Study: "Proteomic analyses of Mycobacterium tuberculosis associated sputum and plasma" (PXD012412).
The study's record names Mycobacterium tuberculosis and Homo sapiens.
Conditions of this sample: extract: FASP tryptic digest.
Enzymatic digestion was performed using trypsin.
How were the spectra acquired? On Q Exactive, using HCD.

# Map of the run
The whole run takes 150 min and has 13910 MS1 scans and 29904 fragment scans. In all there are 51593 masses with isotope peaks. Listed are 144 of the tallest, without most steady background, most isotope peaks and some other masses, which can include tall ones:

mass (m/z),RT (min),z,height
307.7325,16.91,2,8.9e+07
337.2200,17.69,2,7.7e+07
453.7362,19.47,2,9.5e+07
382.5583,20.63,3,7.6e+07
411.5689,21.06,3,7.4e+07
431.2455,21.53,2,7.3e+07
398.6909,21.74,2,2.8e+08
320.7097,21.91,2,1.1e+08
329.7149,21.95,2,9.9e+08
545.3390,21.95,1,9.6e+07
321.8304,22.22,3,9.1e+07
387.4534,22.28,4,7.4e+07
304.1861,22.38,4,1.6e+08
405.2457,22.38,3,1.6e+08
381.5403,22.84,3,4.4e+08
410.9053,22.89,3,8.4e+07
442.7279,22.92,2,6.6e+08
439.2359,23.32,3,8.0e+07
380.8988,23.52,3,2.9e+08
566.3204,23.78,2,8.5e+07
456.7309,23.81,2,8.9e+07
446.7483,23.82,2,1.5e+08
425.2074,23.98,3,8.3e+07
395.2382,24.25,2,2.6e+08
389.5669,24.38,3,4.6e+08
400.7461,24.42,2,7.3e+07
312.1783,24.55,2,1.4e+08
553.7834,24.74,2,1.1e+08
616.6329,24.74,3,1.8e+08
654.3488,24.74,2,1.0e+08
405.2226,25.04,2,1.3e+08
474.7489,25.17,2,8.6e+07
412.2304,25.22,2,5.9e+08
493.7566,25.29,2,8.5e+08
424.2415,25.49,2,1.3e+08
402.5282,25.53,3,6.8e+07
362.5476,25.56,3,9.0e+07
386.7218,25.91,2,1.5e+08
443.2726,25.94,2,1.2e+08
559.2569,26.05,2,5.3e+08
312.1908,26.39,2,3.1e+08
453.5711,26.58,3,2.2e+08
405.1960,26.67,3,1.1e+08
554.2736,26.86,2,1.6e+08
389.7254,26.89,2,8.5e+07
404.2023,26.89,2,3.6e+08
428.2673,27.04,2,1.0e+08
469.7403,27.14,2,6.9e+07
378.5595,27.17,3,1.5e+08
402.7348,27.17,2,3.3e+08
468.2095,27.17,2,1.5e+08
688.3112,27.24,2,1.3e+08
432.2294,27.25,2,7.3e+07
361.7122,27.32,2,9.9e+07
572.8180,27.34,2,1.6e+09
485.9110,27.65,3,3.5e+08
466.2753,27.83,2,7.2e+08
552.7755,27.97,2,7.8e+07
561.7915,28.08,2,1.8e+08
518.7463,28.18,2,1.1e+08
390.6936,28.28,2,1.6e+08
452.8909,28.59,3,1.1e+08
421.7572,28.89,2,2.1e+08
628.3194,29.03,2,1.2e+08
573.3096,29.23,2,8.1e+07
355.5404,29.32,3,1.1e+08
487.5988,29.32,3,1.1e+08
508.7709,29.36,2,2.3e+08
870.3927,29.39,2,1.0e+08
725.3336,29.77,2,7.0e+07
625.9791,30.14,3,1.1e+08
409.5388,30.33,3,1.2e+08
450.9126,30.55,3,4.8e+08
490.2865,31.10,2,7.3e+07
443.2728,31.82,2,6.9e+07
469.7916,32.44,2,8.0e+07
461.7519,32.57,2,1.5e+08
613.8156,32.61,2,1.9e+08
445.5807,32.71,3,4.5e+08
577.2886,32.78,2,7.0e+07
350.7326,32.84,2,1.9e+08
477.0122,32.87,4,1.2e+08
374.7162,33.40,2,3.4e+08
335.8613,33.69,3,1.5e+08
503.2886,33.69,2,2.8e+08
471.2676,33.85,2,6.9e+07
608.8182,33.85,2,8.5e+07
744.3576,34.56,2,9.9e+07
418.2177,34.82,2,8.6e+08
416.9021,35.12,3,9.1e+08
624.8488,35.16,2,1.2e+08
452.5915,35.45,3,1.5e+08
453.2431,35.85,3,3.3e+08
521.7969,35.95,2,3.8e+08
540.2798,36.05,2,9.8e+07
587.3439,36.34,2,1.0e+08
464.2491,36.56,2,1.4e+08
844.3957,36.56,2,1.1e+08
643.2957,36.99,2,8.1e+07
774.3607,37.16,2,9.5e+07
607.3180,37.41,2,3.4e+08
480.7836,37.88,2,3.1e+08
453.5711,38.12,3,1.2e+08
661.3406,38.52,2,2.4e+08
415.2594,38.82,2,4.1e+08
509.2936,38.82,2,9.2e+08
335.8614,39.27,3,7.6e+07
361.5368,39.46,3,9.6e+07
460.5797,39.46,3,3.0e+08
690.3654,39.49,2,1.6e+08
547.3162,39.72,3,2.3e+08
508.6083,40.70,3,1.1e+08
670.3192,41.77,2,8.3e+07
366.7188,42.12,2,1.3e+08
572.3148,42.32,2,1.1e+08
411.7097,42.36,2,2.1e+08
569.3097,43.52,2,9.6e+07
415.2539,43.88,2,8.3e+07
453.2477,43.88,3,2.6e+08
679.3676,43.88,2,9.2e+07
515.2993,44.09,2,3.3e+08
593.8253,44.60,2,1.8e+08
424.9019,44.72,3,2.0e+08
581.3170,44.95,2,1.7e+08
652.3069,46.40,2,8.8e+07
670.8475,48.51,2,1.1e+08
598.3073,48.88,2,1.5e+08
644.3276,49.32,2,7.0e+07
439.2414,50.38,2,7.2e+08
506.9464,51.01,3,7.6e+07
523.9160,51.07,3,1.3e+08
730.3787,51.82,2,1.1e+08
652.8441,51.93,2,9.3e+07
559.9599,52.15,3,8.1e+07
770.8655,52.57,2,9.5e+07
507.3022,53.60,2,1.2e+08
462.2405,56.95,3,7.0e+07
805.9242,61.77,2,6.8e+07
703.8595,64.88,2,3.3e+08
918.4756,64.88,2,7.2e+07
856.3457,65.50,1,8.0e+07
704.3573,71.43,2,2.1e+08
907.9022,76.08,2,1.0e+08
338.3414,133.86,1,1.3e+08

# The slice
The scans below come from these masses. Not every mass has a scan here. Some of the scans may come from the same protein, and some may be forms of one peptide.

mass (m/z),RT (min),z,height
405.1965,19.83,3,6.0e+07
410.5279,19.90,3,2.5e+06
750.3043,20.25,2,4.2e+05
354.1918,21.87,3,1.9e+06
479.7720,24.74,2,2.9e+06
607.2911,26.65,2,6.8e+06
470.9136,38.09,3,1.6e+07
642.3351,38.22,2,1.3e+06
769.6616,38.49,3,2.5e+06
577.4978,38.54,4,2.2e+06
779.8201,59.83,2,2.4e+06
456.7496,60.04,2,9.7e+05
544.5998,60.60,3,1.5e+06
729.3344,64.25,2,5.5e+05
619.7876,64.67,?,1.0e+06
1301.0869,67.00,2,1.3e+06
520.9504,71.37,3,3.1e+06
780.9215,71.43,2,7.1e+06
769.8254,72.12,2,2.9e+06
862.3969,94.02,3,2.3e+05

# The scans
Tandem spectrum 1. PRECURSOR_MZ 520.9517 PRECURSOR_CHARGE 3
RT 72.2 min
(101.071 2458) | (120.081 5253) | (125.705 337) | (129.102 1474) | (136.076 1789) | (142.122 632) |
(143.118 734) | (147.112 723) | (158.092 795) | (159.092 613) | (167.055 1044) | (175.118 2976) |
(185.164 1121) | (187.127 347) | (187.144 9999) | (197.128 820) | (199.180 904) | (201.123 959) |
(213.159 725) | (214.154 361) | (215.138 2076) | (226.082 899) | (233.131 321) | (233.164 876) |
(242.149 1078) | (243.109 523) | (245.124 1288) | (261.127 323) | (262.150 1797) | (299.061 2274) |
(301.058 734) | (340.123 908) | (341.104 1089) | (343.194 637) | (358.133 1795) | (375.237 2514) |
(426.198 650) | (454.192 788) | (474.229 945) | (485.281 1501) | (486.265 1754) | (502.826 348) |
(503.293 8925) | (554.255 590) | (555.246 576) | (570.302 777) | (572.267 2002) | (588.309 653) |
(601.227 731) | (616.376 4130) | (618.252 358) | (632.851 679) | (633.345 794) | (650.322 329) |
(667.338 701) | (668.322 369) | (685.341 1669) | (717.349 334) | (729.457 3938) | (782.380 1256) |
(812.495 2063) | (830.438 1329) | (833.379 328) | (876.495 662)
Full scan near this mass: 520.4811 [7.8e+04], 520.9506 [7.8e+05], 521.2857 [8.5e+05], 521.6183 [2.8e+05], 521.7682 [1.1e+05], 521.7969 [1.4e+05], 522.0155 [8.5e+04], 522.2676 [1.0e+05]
Peak labels:
  175.118 y1
  262.150 y2
  375.237 y3
  503.293 y4
  616.376 y5
  729.457 y6
  876.495 y7
  215.138 b2
  343.194 b3
  572.267 b5
  158.092 y1-NH3
  245.124 y2-NH3
  485.281 y4-H2O
  486.265 y4-NH3
  812.495 y7-CH4SO
  197.128 b2-H2O
  554.255 b5-H2O
  667.338 b6-H2O
  668.322 b6-NH3
  187.144 a2
  201.123 int LS
  214.154 int IQ-CO
  233.131 int IM(+15.99)-CO
  242.149 int IQ
  243.109 int QN
  261.127 int IM(+15.99)
  358.133 int QND
  101.071 Q immonium
Peptide: TIQNDIM(+15.99)LLQLSR
Estimated confidence: 0.99
Other candidates: none in contention

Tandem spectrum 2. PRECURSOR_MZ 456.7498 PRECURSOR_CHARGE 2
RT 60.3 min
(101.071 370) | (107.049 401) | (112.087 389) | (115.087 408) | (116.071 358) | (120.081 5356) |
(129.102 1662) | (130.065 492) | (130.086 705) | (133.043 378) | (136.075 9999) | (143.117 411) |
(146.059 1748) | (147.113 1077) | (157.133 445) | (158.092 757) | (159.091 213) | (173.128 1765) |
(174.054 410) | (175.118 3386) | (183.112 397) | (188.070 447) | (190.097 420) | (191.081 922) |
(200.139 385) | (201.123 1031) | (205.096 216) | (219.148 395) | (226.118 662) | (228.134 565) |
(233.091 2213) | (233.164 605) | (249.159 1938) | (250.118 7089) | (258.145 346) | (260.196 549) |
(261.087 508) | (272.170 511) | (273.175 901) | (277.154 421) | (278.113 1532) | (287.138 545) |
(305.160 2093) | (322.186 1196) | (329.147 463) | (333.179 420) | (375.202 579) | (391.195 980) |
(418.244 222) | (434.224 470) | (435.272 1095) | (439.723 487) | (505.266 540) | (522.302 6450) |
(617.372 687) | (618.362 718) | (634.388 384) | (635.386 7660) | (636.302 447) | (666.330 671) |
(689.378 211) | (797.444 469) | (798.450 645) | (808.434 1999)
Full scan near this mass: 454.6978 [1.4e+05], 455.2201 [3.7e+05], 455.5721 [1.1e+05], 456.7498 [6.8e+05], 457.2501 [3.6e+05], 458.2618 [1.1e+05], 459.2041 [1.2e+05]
Peak labels:
  175.118 y1
  322.186 y2
  435.272 y3
  522.302 y4
  635.386 y5
  798.450 y6
  278.113 b2
  391.195 b3
  158.092 y1-NH3
  305.160 y2-NH3
  418.244 y3-NH3
  617.372 y5-H2O
  618.362 y5-NH3
  261.087 b2-NH3
  250.118 a2
  173.128 int LS-CO
  183.112 int LS-H2O
  201.123 int LS
  249.159 int YL-CO
  277.154 int YL
  112.087 R-NH3 immonium
  120.081 F immonium
  136.075 Y immonium
Peptide: NYLSIFR
Estimated confidence: 0.99
Other candidates: none in contention

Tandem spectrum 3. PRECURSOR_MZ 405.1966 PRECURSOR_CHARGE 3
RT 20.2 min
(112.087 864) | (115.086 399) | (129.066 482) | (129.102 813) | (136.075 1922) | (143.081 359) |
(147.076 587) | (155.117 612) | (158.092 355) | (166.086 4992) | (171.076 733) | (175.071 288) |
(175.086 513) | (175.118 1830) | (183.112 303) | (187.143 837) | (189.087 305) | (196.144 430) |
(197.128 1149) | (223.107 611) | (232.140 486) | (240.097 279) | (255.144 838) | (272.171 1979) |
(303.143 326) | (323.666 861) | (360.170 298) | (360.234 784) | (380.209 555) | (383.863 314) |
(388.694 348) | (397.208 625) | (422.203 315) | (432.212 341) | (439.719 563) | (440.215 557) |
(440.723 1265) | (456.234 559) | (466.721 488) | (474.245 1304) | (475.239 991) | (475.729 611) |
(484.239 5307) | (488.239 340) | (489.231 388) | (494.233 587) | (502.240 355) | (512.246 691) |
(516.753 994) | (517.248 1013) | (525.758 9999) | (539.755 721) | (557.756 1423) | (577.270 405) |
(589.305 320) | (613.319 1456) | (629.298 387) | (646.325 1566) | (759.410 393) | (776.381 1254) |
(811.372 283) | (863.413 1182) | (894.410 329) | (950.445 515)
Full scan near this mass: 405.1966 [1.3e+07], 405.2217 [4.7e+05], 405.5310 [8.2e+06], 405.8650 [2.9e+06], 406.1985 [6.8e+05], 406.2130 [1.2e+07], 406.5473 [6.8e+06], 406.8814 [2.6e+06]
Peak labels:
  175.118 y1
  272.171 y2
  474.245 y3
  397.208 y5++
  440.723 y6++
  484.239 y7++
  557.756 y8++
  158.092 y1-NH3
  255.144 y2-NH3
  456.234 y3-H2O
  613.319 y4-NH3
  776.381 y5-NH3
  388.694 y5-NH3++
  863.413 y6-NH3
  432.212 y6-NH3++
  950.445 y7-NH3
  475.729 y7-NH3++
  525.758 y8-CH4SO++
  183.112 b2-CH4SO
  383.863 prec-CH4SO+++
  494.233 int SSYR
  112.087 R-NH3 immonium
  136.075 Y immonium
Peptide: VM(+15.99)SSYRW(+15.99)PR
Estimated confidence: 0.75
Other candidates: anything else, 0.25

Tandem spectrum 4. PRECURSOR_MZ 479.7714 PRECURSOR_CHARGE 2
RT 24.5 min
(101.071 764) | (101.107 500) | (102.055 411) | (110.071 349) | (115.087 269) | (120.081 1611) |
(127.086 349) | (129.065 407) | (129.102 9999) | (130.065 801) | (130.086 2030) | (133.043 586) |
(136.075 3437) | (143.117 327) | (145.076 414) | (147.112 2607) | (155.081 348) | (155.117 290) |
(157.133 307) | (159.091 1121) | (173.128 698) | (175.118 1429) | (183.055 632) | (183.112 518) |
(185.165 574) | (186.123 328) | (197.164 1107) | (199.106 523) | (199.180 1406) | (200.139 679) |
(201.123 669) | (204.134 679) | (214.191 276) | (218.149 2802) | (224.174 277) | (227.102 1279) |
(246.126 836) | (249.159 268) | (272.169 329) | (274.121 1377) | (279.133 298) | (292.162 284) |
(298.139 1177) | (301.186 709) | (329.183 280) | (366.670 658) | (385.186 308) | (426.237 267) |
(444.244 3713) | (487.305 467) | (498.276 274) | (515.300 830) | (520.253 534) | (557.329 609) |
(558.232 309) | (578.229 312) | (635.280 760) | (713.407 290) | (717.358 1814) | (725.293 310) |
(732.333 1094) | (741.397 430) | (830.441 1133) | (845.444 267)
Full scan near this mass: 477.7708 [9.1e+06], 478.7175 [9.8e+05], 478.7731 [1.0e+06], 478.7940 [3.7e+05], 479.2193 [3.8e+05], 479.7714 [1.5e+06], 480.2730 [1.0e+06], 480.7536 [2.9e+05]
Peak labels:
  147.112 y1
  218.149 y2
  444.244 y4
  557.329 y5
  717.358 y6
  830.441 y7
  515.300 b4
  741.397 b6
  129.102 y1-H2O
  130.086 y1-NH3
  200.139 y2-H2O
  201.123 y2-NH3
  329.183 y3-H2O
  426.237 y4-H2O
  224.174 b2-H2O
  385.186 b3-NH3
  498.276 b4-NH3
  101.107 a1
  214.191 a2
  487.305 a4
  298.139 int PEA
  102.055 E immonium
  133.043 C(cam) immonium
Peptide: KIC(+57.02)LPEAK
Estimated confidence: 0.99
Other candidates: none in contention

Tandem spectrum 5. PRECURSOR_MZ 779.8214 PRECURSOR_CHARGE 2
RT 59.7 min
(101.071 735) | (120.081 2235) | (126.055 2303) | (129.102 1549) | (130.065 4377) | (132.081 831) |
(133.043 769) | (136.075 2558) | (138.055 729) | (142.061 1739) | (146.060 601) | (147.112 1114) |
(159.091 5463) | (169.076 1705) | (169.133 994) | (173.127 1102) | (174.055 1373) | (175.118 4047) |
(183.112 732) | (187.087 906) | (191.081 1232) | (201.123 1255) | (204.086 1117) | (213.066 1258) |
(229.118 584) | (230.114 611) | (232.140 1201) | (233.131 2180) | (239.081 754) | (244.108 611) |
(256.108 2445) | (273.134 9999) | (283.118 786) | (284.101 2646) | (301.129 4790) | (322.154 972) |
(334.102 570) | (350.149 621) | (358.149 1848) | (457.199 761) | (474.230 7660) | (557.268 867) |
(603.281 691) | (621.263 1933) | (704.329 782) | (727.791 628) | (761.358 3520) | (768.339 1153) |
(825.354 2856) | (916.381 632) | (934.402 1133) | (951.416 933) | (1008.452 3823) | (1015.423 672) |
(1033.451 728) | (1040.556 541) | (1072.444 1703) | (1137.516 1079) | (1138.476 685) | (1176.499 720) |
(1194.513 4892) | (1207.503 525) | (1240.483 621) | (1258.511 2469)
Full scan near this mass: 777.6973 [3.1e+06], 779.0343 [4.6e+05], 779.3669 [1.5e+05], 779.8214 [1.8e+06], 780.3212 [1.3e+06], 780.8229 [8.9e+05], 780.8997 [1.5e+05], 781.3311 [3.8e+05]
Peak labels:
  175.118 y1
  474.230 y4
  621.263 y5
  768.339 y6
  825.354 y7
  1015.423 y8
  1072.444 y9
  1258.511 y11
  301.129 b2
  358.149 b3
  457.199 y4-NH3
  557.268 y5-CH4SO
  761.358 y7-CH4SO
  1008.452 y9-CH4SO
  1194.513 y11-CH4SO
  283.118 b2-H2O
  284.101 b2-NH3
  273.134 a2
  244.108 int WG
  120.081 F immonium
  159.091 W immonium
Peptide: NWGEGW(+3.99)GFM(+15.99)PSDR
Estimated confidence: 0.90
Other candidates: none in contention

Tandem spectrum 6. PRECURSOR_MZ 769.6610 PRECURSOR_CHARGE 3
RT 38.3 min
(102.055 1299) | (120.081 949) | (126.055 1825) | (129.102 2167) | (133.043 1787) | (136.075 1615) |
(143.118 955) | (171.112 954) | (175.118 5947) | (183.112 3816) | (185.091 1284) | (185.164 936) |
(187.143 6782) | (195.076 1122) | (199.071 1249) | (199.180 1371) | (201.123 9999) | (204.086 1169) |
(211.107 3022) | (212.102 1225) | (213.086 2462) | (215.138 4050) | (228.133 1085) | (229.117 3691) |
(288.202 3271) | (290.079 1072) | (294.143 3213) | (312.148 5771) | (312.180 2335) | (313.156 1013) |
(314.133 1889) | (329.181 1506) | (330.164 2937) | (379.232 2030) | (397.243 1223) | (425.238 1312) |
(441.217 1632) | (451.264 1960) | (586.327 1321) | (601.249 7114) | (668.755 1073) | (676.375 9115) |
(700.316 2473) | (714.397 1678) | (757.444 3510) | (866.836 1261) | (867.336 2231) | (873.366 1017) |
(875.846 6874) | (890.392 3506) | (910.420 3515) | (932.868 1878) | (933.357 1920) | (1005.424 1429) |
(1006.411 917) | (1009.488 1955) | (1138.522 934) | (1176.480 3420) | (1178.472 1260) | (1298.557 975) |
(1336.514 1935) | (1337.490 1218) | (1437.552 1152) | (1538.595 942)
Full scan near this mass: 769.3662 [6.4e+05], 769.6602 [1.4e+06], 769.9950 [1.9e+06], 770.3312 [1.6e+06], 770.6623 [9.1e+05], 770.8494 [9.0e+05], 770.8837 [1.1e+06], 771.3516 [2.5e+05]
Peak labels:
  175.118 y1
  312.180 y2
  441.217 y3
  601.249 y4
  700.316 y5
  890.392 y6
  1005.424 y7
  1176.480 y9
  1336.514 y10
  668.755 y10++
  1437.552 y11
  1538.595 y12
  875.846 y14++
  932.868 y15++
  229.117 b2
  330.164 b3
  873.366 y6-NH3
  866.836 y14-H2O++
  867.336 y14-NH3++
  211.107 b2-H2O
  425.238 b4-H2O
  102.055 a1
  201.123 a2
  185.091 int PD-CO
  187.143 int TI-CO
  212.102 int NP
  213.086 int PD
  215.138 int TI
  228.133 int IN
  290.079 int C(+57.02)E
  314.133 int PDT
  329.181 int TIN
  133.043 C(cam) immonium
Peptide: EVTINPDTTC(+57.02)GNDW(+3.99)VC(+57.02)EHR
Estimated confidence: 0.90
Other candidates: none in contention

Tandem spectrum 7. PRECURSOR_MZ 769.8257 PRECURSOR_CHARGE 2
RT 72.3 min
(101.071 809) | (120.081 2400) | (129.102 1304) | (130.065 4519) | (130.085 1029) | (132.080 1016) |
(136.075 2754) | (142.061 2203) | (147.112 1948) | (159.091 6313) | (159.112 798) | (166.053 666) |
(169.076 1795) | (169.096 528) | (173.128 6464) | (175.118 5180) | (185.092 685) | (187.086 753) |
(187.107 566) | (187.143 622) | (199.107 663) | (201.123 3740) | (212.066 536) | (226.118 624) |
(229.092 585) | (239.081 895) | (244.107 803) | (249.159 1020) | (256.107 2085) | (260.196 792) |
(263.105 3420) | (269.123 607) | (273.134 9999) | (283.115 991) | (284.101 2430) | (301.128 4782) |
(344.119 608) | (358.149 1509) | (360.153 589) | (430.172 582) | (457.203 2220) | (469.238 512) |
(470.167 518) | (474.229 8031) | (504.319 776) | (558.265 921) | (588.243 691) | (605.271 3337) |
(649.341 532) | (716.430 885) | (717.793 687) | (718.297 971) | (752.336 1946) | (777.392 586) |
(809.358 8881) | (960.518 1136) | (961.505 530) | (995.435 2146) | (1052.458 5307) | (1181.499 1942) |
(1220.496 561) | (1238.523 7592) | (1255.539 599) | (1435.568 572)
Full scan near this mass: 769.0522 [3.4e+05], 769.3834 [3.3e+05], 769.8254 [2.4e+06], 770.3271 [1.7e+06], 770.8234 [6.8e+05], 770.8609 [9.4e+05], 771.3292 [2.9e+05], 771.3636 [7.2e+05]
Compared with scan 5, this peptide measures about 19.99 Da lighter. Recurring here: scan 5's b2, b3, y1 and y4. Shifted by that mass: scan 5's y8 to 995.435, y9 to 1052.458, y11 to 1238.523.
Peak labels:
  175.118 y1
  474.229 y4
  605.271 y5
  752.336 y6
  809.358 y7
  995.435 y8
  1052.458 y9
  1181.499 y10
  1238.523 y11
  301.128 b2
  358.149 b3
  360.153 y3-NH3
  457.203 y4-NH3
  588.243 y5-NH3
  283.115 b2-H2O
  284.101 b2-NH3
  470.167 b4-NH3
  273.134 a2
  185.092 int PS
  244.107 int WG
  430.172 int WGEG
  120.081 F immonium
  159.091 W immonium
Peptide: NWGEGWGFMPSDR
Estimated confidence: 0.99
Other candidates: none in contention

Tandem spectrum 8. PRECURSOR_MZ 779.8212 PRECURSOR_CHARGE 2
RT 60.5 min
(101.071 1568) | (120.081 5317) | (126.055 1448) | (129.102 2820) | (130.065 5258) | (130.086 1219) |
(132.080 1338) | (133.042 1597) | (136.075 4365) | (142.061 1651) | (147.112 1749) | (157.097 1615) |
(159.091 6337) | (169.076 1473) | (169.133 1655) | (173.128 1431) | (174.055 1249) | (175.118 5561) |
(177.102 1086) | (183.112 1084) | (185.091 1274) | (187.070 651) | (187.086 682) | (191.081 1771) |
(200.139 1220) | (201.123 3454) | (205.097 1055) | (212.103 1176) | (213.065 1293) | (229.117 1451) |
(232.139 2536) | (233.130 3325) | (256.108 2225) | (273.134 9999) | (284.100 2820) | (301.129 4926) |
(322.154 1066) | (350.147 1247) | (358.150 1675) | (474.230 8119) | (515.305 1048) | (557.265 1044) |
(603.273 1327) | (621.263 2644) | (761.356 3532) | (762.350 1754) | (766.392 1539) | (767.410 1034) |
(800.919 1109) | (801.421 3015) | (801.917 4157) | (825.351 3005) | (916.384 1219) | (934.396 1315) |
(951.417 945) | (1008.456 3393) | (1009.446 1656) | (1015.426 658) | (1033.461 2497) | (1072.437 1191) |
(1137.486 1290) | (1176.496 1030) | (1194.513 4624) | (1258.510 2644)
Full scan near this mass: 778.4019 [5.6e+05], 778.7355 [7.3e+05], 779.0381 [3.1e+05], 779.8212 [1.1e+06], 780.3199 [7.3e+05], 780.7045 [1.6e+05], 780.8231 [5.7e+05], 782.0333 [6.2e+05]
Same precursor as scan 5. Shared peaks include that scan's b3, y1, y4, y5, y7, y8, y9 and y11.
Peak labels:
  175.118 y1
  474.230 y4
  621.263 y5
  825.351 y7
  1015.426 y8
  1072.437 y9
  1258.510 y11
  301.129 b2
  358.150 b3
  557.265 y5-CH4SO
  761.356 y7-CH4SO
  1008.456 y9-CH4SO
  1137.486 y10-CH4SO
  1194.513 y11-CH4SO
  284.100 b2-NH3
  273.134 a2
  120.081 F immonium
  159.091 W immonium
Peptide: NWGEGW(+3.99)GFM(+15.99)PSDR
Estimated confidence: 0.90
Other candidates: none in contention

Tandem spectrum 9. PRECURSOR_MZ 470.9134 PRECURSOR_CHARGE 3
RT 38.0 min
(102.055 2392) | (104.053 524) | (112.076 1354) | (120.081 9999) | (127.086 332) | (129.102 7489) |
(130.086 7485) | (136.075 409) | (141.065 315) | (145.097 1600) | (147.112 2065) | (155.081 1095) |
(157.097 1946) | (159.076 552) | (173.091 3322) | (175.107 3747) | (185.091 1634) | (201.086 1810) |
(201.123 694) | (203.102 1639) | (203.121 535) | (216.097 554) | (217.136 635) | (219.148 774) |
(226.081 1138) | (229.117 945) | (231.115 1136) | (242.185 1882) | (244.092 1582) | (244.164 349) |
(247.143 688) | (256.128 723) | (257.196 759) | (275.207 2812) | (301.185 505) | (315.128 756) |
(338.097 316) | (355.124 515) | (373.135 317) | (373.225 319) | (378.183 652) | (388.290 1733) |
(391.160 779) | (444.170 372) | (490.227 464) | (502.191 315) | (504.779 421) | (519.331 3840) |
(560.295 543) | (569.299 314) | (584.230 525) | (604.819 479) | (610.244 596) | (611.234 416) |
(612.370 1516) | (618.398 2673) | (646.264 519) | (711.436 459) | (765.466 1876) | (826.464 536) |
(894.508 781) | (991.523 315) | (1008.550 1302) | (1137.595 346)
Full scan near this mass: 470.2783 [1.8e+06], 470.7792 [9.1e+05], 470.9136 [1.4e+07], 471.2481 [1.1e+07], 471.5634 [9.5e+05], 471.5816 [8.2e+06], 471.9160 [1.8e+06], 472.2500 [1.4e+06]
Peak labels:
  147.112 y1
  275.207 y2
  388.290 y3
  519.331 y4
  618.398 y5
  765.466 y6
  894.508 y7
  1008.550 y8
  504.779 y8++
  1137.595 y9
  569.299 y9++
  604.819 y10++
  203.102 b2
  646.264 b6
  129.102 y1-H2O
  130.086 y1-NH3
  257.196 y2-H2O
  991.523 y8-NH3
  560.295 y9-H2O++
  185.091 b2-H2O
  256.128 b3-H2O
  175.107 a2
  145.097 int TA-CO
  155.081 int TA-H2O
  173.091 int TA
  201.086 int AE
  203.121 int VM-CO
  216.097 int EN-CO
  219.148 int FV-CO
  226.081 int EN-H2O
  231.115 int VM
  242.185 int LK
  244.092 int EN
  247.143 int FV
  315.128 int AEN
  355.124 int ENE-H2O
  373.135 int ENE
  373.225 int MLK
  378.183 int FVM
  391.160 int NEF
  444.170 int AENE
  490.227 int NEFV
  102.055 E immonium
  104.053 M immonium
  120.081 F immonium
Peptide: TTAENEFVMLKK
Estimated confidence: 0.99
Other candidates: none in contention
Another precursor seems to contribute: IDVPTLGPK (2+, m/z 470.28): b2 229.117, y2 244.164, y3 301.185, y6 612.370, y7 711.436, y8 826.464

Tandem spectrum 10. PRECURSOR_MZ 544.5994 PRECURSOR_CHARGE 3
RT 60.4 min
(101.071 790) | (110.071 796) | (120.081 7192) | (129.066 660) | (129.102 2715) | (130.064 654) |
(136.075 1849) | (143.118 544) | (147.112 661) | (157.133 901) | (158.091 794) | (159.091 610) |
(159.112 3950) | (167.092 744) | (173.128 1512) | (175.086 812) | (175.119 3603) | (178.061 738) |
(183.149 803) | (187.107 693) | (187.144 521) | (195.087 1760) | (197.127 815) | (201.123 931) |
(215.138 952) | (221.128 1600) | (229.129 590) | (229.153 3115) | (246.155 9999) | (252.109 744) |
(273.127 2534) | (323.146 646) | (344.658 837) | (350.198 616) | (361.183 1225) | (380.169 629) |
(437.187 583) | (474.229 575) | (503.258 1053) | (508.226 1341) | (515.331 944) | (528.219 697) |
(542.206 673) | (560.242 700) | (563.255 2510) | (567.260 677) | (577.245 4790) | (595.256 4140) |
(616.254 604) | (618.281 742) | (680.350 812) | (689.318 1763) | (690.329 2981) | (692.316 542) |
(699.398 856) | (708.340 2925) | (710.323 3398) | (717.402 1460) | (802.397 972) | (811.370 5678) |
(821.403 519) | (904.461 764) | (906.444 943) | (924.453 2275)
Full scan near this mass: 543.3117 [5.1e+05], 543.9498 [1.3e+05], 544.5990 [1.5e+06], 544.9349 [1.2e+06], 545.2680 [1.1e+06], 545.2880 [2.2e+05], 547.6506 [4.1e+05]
Peak labels:
  175.119 y1
  246.155 y2
  361.183 y3
  563.255 y4
  710.323 y5
  811.370 y6
  924.453 y7
  195.087 b2
  252.109 b3
  323.146 b4
  380.169 b5
  437.187 b6
  508.226 b7
  595.256 b8
  708.340 b9
  158.091 y1-NH3
  229.129 y2-NH3
  273.127 y4-H2O++
  692.316 y5-H2O
  906.444 y7-H2O
  577.245 b8-H2O
  690.329 b9-H2O
  904.461 b11-H2O
  167.092 a2
  567.260 a8
  680.350 a9
  101.071 int GA-CO
  129.066 int GA
  173.128 int SI-CO
  187.144 int LT-CO
  197.127 int LT-H2O
  201.123 int SI
  215.138 int LT
  110.071 H immonium
  120.081 F immonium
  159.091 W immonium
Peptide: GHGAGGASILTFW(+15.99)DAR
Estimated confidence: 0.90
Other candidates: none in contention

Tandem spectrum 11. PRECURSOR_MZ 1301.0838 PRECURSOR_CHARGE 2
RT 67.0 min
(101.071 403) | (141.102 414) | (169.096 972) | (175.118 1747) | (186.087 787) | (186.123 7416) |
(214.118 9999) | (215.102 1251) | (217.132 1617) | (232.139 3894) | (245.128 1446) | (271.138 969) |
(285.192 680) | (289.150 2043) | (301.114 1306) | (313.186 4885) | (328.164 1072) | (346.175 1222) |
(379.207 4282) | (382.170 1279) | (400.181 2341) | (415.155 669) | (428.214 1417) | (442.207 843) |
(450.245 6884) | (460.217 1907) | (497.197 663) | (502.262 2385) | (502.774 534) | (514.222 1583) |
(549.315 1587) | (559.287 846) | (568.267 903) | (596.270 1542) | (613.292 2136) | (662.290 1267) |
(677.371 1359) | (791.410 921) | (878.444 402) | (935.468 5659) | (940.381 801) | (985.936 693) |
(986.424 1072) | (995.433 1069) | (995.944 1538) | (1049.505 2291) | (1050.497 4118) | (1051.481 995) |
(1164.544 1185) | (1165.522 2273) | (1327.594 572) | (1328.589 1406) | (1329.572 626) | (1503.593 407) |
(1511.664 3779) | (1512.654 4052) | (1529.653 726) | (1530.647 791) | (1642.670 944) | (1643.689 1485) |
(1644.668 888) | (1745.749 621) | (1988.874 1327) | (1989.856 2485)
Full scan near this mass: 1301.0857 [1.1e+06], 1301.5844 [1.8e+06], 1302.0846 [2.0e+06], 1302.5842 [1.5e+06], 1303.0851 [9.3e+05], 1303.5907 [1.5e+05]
Peak labels:
  175.118 y1
  232.139 y2
  379.207 y3
  450.245 y4
  549.315 y5
  677.371 y6
  791.410 y7
  878.444 y8
  935.468 y9
  1049.505 y10
  1164.544 y11
  1327.594 y12
  1529.653 y13
  1988.874 y17
  214.118 b2
  313.186 b3
  428.214 b4
  613.292 b6
  1511.664 y13-H2O
  1512.654 y13-NH3
  985.936 y17-H2O++
  986.424 y17-NH3++
  596.270 b6-NH3
  186.123 a2
  285.192 a3
  186.087 int GQ
  215.102 int VD
  217.132 int PF-CO
  245.128 int PF
  301.114 int DGQ
  328.164 int PFT-H2O
  346.175 int PFT
  400.181 int VDGQ
  460.217 int PFTN
  662.290 int PFTNW(+15.99)
  101.071 Q immonium
  1530.647 y13 13C
Peptide: NVVDGQPFTNW(+15.99)YDNGSNQVAFGR
Estimated confidence: 0.90
Other candidates: none in contention

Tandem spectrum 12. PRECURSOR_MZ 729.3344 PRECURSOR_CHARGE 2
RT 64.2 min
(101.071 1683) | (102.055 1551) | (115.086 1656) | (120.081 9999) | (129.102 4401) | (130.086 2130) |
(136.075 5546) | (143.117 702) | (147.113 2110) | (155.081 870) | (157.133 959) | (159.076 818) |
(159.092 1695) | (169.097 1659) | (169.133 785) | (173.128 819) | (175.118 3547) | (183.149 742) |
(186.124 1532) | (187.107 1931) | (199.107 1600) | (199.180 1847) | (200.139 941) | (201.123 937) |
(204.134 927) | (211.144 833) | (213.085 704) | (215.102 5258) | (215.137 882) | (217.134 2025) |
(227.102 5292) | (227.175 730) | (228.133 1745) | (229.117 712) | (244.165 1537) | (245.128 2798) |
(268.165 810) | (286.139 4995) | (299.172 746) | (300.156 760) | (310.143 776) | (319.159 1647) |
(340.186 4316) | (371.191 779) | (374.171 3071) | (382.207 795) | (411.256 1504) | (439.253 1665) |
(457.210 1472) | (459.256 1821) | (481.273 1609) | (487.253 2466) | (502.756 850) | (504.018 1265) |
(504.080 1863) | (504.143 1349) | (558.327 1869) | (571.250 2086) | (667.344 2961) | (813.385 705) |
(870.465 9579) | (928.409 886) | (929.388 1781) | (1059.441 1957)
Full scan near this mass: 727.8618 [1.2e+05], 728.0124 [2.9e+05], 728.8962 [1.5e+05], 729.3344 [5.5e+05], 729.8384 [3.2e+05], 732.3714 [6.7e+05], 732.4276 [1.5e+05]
Peak labels:
  147.113 y1
  310.143 y2
  457.210 y3
  571.250 y4
  813.385 y6
  928.409 y7
  1059.441 y8
  215.102 b2
  286.139 b3
  129.102 y1-H2O
  130.086 y1-NH3
  187.107 a2
  300.156 int DAL
  102.055 E immonium
  120.081 F immonium
Peptide: VDALMDEINFM(+31.99)K
Estimated confidence: 0.90
Other candidates: none in contention

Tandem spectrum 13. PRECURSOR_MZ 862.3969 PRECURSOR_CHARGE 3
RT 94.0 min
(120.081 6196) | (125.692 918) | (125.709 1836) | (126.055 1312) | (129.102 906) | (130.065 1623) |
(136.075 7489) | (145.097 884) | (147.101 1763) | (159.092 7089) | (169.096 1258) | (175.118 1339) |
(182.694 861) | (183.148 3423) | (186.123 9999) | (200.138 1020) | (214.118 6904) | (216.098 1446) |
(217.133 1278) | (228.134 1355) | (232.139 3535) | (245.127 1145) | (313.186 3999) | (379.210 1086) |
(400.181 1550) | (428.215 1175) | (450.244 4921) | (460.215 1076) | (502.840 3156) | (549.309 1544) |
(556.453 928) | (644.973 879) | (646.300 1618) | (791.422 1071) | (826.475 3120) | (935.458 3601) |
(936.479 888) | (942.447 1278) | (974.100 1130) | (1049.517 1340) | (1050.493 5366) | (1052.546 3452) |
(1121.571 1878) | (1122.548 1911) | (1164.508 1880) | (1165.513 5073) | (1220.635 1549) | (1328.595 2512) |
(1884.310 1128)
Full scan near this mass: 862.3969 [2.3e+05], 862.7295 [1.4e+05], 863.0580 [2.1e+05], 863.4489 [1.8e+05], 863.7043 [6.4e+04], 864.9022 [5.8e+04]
Compared with scan 11, the neutral mass is about 15.98 Da lighter. Recurring here: that scan's y1, y2, y3, y4, y5, y7, y9 and y10.
Peak labels:
  175.118 y1
  232.139 y2
  379.210 y3
  450.244 y4
  549.309 y5
  791.422 y7
  935.458 y9
  1049.517 y10
  214.118 b2
  313.186 b3
  428.215 b4
  186.123 a2
  200.138 int QV-CO
  216.098 int TN
  217.133 int PF-CO
  228.134 int QV
  245.127 int PF
  400.181 int VDGQ
  460.215 int PFTN
  646.300 int PFTNW
  120.081 F immonium
  136.075 Y immonium
  159.092 W immonium
Peptide: NVVDGQPFTNWYDNGSNQVAFGR
Estimated confidence: 0.99
Other candidates: none in contention

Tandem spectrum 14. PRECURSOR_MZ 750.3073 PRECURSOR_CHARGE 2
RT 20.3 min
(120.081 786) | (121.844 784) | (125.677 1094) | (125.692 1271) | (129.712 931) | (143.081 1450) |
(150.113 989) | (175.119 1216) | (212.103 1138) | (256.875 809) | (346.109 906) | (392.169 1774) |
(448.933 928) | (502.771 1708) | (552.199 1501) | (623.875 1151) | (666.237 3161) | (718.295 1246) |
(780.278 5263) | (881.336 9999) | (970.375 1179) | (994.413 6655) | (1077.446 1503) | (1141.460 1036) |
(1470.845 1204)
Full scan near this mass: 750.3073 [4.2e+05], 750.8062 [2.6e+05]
Peak labels:
  175.119 y1
  392.169 y3
  552.199 y4
  666.237 y5
  780.278 y6
  881.336 y7
  994.413 y8
  1141.460 y9
  143.081 b2
  1077.446 y9-CH4SO
  212.103 b3-H2O
Peptide: AASEM(+15.99)LTNNC(+57.02)C(+57.02)GR
Estimated confidence: 0.90
Other candidates: none in contention

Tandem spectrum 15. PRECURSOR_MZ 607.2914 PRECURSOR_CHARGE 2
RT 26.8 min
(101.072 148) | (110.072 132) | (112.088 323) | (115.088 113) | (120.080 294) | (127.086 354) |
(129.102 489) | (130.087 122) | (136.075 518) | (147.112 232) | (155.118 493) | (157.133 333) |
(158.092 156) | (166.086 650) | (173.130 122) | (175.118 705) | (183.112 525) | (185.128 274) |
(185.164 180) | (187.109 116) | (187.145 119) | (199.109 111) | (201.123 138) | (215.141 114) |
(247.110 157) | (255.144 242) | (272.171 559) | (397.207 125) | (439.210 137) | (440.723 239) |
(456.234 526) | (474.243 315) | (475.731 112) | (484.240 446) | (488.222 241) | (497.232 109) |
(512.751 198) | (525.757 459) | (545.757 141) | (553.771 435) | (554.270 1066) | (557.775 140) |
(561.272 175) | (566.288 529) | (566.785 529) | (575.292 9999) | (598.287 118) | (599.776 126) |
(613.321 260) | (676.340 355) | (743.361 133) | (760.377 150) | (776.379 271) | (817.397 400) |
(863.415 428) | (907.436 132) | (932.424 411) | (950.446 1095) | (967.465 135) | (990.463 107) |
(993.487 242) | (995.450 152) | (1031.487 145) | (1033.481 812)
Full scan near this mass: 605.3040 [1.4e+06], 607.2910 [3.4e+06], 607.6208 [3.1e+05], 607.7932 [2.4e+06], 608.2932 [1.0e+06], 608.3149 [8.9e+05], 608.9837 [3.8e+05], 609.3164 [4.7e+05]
Peak labels:
  175.118 y1
  272.171 y2
  474.243 y3
  397.207 y5++
  440.723 y6++
  967.465 y7
  484.240 y7++
  247.110 b2
  158.092 y1-NH3
  255.144 y2-NH3
  456.234 y3-H2O
  613.321 y4-NH3
  776.379 y5-NH3
  863.415 y6-NH3
  950.446 y7-NH3
  183.112 b2-CH4SO
  676.340 b6-CH4SO
  575.292 prec-CH4SO++
  598.287 prec-H2O++
  112.088 R-NH3 immonium
  136.075 Y immonium
Peptide: VM(+15.99)SSYRW(+15.99)PR
Estimated confidence: 0.75
Other candidates: anything else, 0.25

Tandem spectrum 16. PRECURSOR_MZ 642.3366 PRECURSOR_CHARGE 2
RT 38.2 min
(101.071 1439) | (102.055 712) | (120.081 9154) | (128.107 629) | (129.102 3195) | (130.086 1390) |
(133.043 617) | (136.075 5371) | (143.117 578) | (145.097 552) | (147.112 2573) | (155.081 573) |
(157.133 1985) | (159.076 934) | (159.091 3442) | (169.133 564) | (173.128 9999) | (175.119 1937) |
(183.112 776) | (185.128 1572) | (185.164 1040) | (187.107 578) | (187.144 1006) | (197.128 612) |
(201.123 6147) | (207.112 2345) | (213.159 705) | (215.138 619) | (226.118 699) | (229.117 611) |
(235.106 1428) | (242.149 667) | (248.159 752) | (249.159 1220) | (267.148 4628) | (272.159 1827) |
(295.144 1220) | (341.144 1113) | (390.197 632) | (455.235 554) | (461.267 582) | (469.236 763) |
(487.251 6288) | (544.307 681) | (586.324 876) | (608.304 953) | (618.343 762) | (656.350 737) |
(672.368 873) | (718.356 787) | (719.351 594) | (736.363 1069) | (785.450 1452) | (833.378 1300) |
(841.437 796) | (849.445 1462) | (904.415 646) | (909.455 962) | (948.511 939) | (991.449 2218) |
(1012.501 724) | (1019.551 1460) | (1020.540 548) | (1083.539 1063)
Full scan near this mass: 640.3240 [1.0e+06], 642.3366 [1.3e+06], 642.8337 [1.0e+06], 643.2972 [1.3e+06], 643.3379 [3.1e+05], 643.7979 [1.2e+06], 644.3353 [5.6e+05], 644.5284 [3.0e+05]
Peak labels:
  147.112 y1
  461.267 y4
  608.304 y5
  736.363 y6
  849.445 y7
  1012.501 y8
  1083.539 y9
  201.123 b2
  272.159 b3
  129.102 y1-H2O
  130.086 y1-NH3
  544.307 y5-CH4SO
  672.368 y6-CH4SO
  718.356 y6-H2O
  785.450 y7-CH4SO
  948.511 y8-CH4SO
  1019.551 y9-CH4SO
  183.112 b2-H2O
  173.128 a2
  101.071 Q immonium
  136.075 Y immonium
Peptide: SIAYLQM(+15.99)NSLK
Estimated confidence: 0.99
Other candidates: none in contention
Another precursor seems to contribute: FFSASC(+57.02)VPGADK (2+, m/z 643.29): b2 295.144, y4 390.197, y5 487.251, y8 833.378, y9 904.415, y10 991.449

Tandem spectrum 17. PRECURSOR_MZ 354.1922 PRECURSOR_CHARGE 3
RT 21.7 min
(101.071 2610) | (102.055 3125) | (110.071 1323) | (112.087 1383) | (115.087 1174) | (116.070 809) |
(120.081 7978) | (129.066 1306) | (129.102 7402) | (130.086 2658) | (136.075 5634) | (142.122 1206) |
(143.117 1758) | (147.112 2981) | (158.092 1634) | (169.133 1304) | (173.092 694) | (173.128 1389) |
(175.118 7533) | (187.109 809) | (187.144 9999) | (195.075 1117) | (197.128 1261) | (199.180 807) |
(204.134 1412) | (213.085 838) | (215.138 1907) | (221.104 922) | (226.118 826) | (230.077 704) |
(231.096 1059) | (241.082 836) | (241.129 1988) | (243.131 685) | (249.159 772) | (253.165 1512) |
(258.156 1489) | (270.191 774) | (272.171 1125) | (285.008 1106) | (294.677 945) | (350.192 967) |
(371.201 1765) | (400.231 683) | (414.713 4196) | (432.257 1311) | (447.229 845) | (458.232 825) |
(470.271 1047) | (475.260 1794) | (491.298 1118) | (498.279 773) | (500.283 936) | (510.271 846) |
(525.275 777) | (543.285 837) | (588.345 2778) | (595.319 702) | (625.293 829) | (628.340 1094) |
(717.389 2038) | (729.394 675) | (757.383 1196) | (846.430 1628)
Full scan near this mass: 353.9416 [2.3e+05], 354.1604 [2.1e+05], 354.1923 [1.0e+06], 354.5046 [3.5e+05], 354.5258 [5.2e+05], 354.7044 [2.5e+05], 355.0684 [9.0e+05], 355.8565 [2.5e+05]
Peak labels:
  147.112 y1
  204.134 y2
  475.260 y4
  588.345 y5
  294.677 y5++
  717.389 y6
  846.430 y7
  215.138 b2
  129.102 y1-H2O
  130.086 y1-NH3
  187.109 y2-NH3
  458.232 y4-NH3
  350.192 y6-H2O++
  414.713 y7-H2O++
  197.128 b2-H2O
  187.144 a2
  102.055 E immonium
  112.087 R-NH3 immonium
Peptide: ITEEIRDGK
Estimated confidence: 0.99
Other candidates: none in contention

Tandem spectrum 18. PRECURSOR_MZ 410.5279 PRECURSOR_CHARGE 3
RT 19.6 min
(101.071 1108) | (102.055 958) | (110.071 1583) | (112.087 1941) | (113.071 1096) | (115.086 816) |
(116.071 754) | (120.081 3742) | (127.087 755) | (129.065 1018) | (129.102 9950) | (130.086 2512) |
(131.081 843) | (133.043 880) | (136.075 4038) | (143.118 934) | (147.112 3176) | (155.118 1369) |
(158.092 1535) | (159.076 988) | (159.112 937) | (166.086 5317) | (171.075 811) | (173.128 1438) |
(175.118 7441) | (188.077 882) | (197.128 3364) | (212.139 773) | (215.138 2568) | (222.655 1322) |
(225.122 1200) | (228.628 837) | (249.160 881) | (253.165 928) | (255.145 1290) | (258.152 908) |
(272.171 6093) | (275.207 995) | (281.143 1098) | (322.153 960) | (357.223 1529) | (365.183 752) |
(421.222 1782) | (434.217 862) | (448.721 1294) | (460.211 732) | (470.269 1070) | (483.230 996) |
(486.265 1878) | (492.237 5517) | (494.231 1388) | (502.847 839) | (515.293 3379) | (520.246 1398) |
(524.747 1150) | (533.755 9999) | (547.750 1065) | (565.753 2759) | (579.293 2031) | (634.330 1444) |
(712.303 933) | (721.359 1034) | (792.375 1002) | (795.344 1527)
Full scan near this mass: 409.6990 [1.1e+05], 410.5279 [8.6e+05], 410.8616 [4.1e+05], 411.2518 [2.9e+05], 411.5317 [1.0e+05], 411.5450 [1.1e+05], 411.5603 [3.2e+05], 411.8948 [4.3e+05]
Peak labels:
  175.118 y1
  272.171 y2
  448.721 y6++
  492.237 y7++
  565.753 y8++
  158.092 y1-NH3
  255.145 y2-NH3
  792.375 y5-NH3
  483.230 y7-H2O++
  533.755 y8-CH4SO++
  494.231 int SSYR
  112.087 R-NH3 immonium
  136.075 Y immonium
Peptide: VM(+15.99)SSYRW(+31.99)PR
Estimated confidence: 0.85
Other candidates: anything else, 0.15

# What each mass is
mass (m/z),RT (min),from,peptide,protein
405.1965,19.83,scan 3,VM(+15.99)SSYRW(+15.99)PR (uncertain),"AMY1A (or a close relative), if the peptide is right"
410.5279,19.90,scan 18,VM(+15.99)SSYRW(+31.99)PR,AMY1A (or a close relative)
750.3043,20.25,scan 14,AASEM(+15.99)LTNNC(+57.02)C(+57.02)GR,TMPRSS11B
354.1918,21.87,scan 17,ITEEIRDGK,"KRT36 (or a close relative), a contaminant"
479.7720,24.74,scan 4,KIC(+57.02)LPEAK,TMPRSS11B
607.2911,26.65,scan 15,VM(+15.99)SSYRW(+15.99)PR (uncertain),"AMY1A (or a close relative), if the peptide is right"
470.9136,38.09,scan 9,TTAENEFVMLKK,"KRT5 (or a close relative), a contaminant"
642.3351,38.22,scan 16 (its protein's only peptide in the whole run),SIAYLQM(+15.99)NSLK,IGHV3-49 (rests on one peptide)
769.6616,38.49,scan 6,EVTINPDTTC(+57.02)GNDW(+3.99)VC(+57.02)EHR,AMY1A (or a close relative)
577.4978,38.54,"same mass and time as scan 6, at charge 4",EVTINPDTTC(+57.02)GNDW(+3.99)VC(+57.02)EHR,AMY1A (or a close relative)
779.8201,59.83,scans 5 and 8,NWGEGW(+3.99)GFM(+15.99)PSDR,AMY1A (or a close relative)
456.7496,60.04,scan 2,NYLSIFR,CAPN1
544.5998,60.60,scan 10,GHGAGGASILTFW(+15.99)DAR,AMY1A (or a close relative)
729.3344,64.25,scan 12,VDALMDEINFM(+31.99)K,"KRT5 (or a close relative), a contaminant"
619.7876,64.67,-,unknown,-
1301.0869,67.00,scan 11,NVVDGQPFTNW(+15.99)YDNGSNQVAFGR,AMY1A (or a close relative)
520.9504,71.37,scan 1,TIQNDIM(+15.99)LLQLSR,CTSG
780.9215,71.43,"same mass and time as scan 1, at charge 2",TIQNDIM(+15.99)LLQLSR,CTSG
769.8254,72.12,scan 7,NWGEGWGFMPSDR,AMY1A (or a close relative)
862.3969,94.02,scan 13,NVVDGQPFTNWYDNGSNQVAFGR,AMY1A (or a close relative)

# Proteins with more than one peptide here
- Scans 4 and 14: 2 peptides of Transmembrane protease serine 11B (TMPRSS11B, Q86T26). These scans cover residues 161-173 and 288-295 of its 416 residues.
- Scans 5, 6, 7, 8, 10, 11, 13 and 18: 5 peptides of Alpha-amylase 1A (AMY1A, P0DUB6). These scans cover residues 294-306, 319-334, 353-361, 384-402 and 414-436 of its 511 residues. Each could also come from a close relative. Scans 3 and 15 may belong here too.
- Scans 9 and 12: 2 peptides of Keratin, type II cytoskeletal 5 (KRT5, P13647), a common contaminant. These scans cover residues 266-277 and 293-304 of its 590 residues.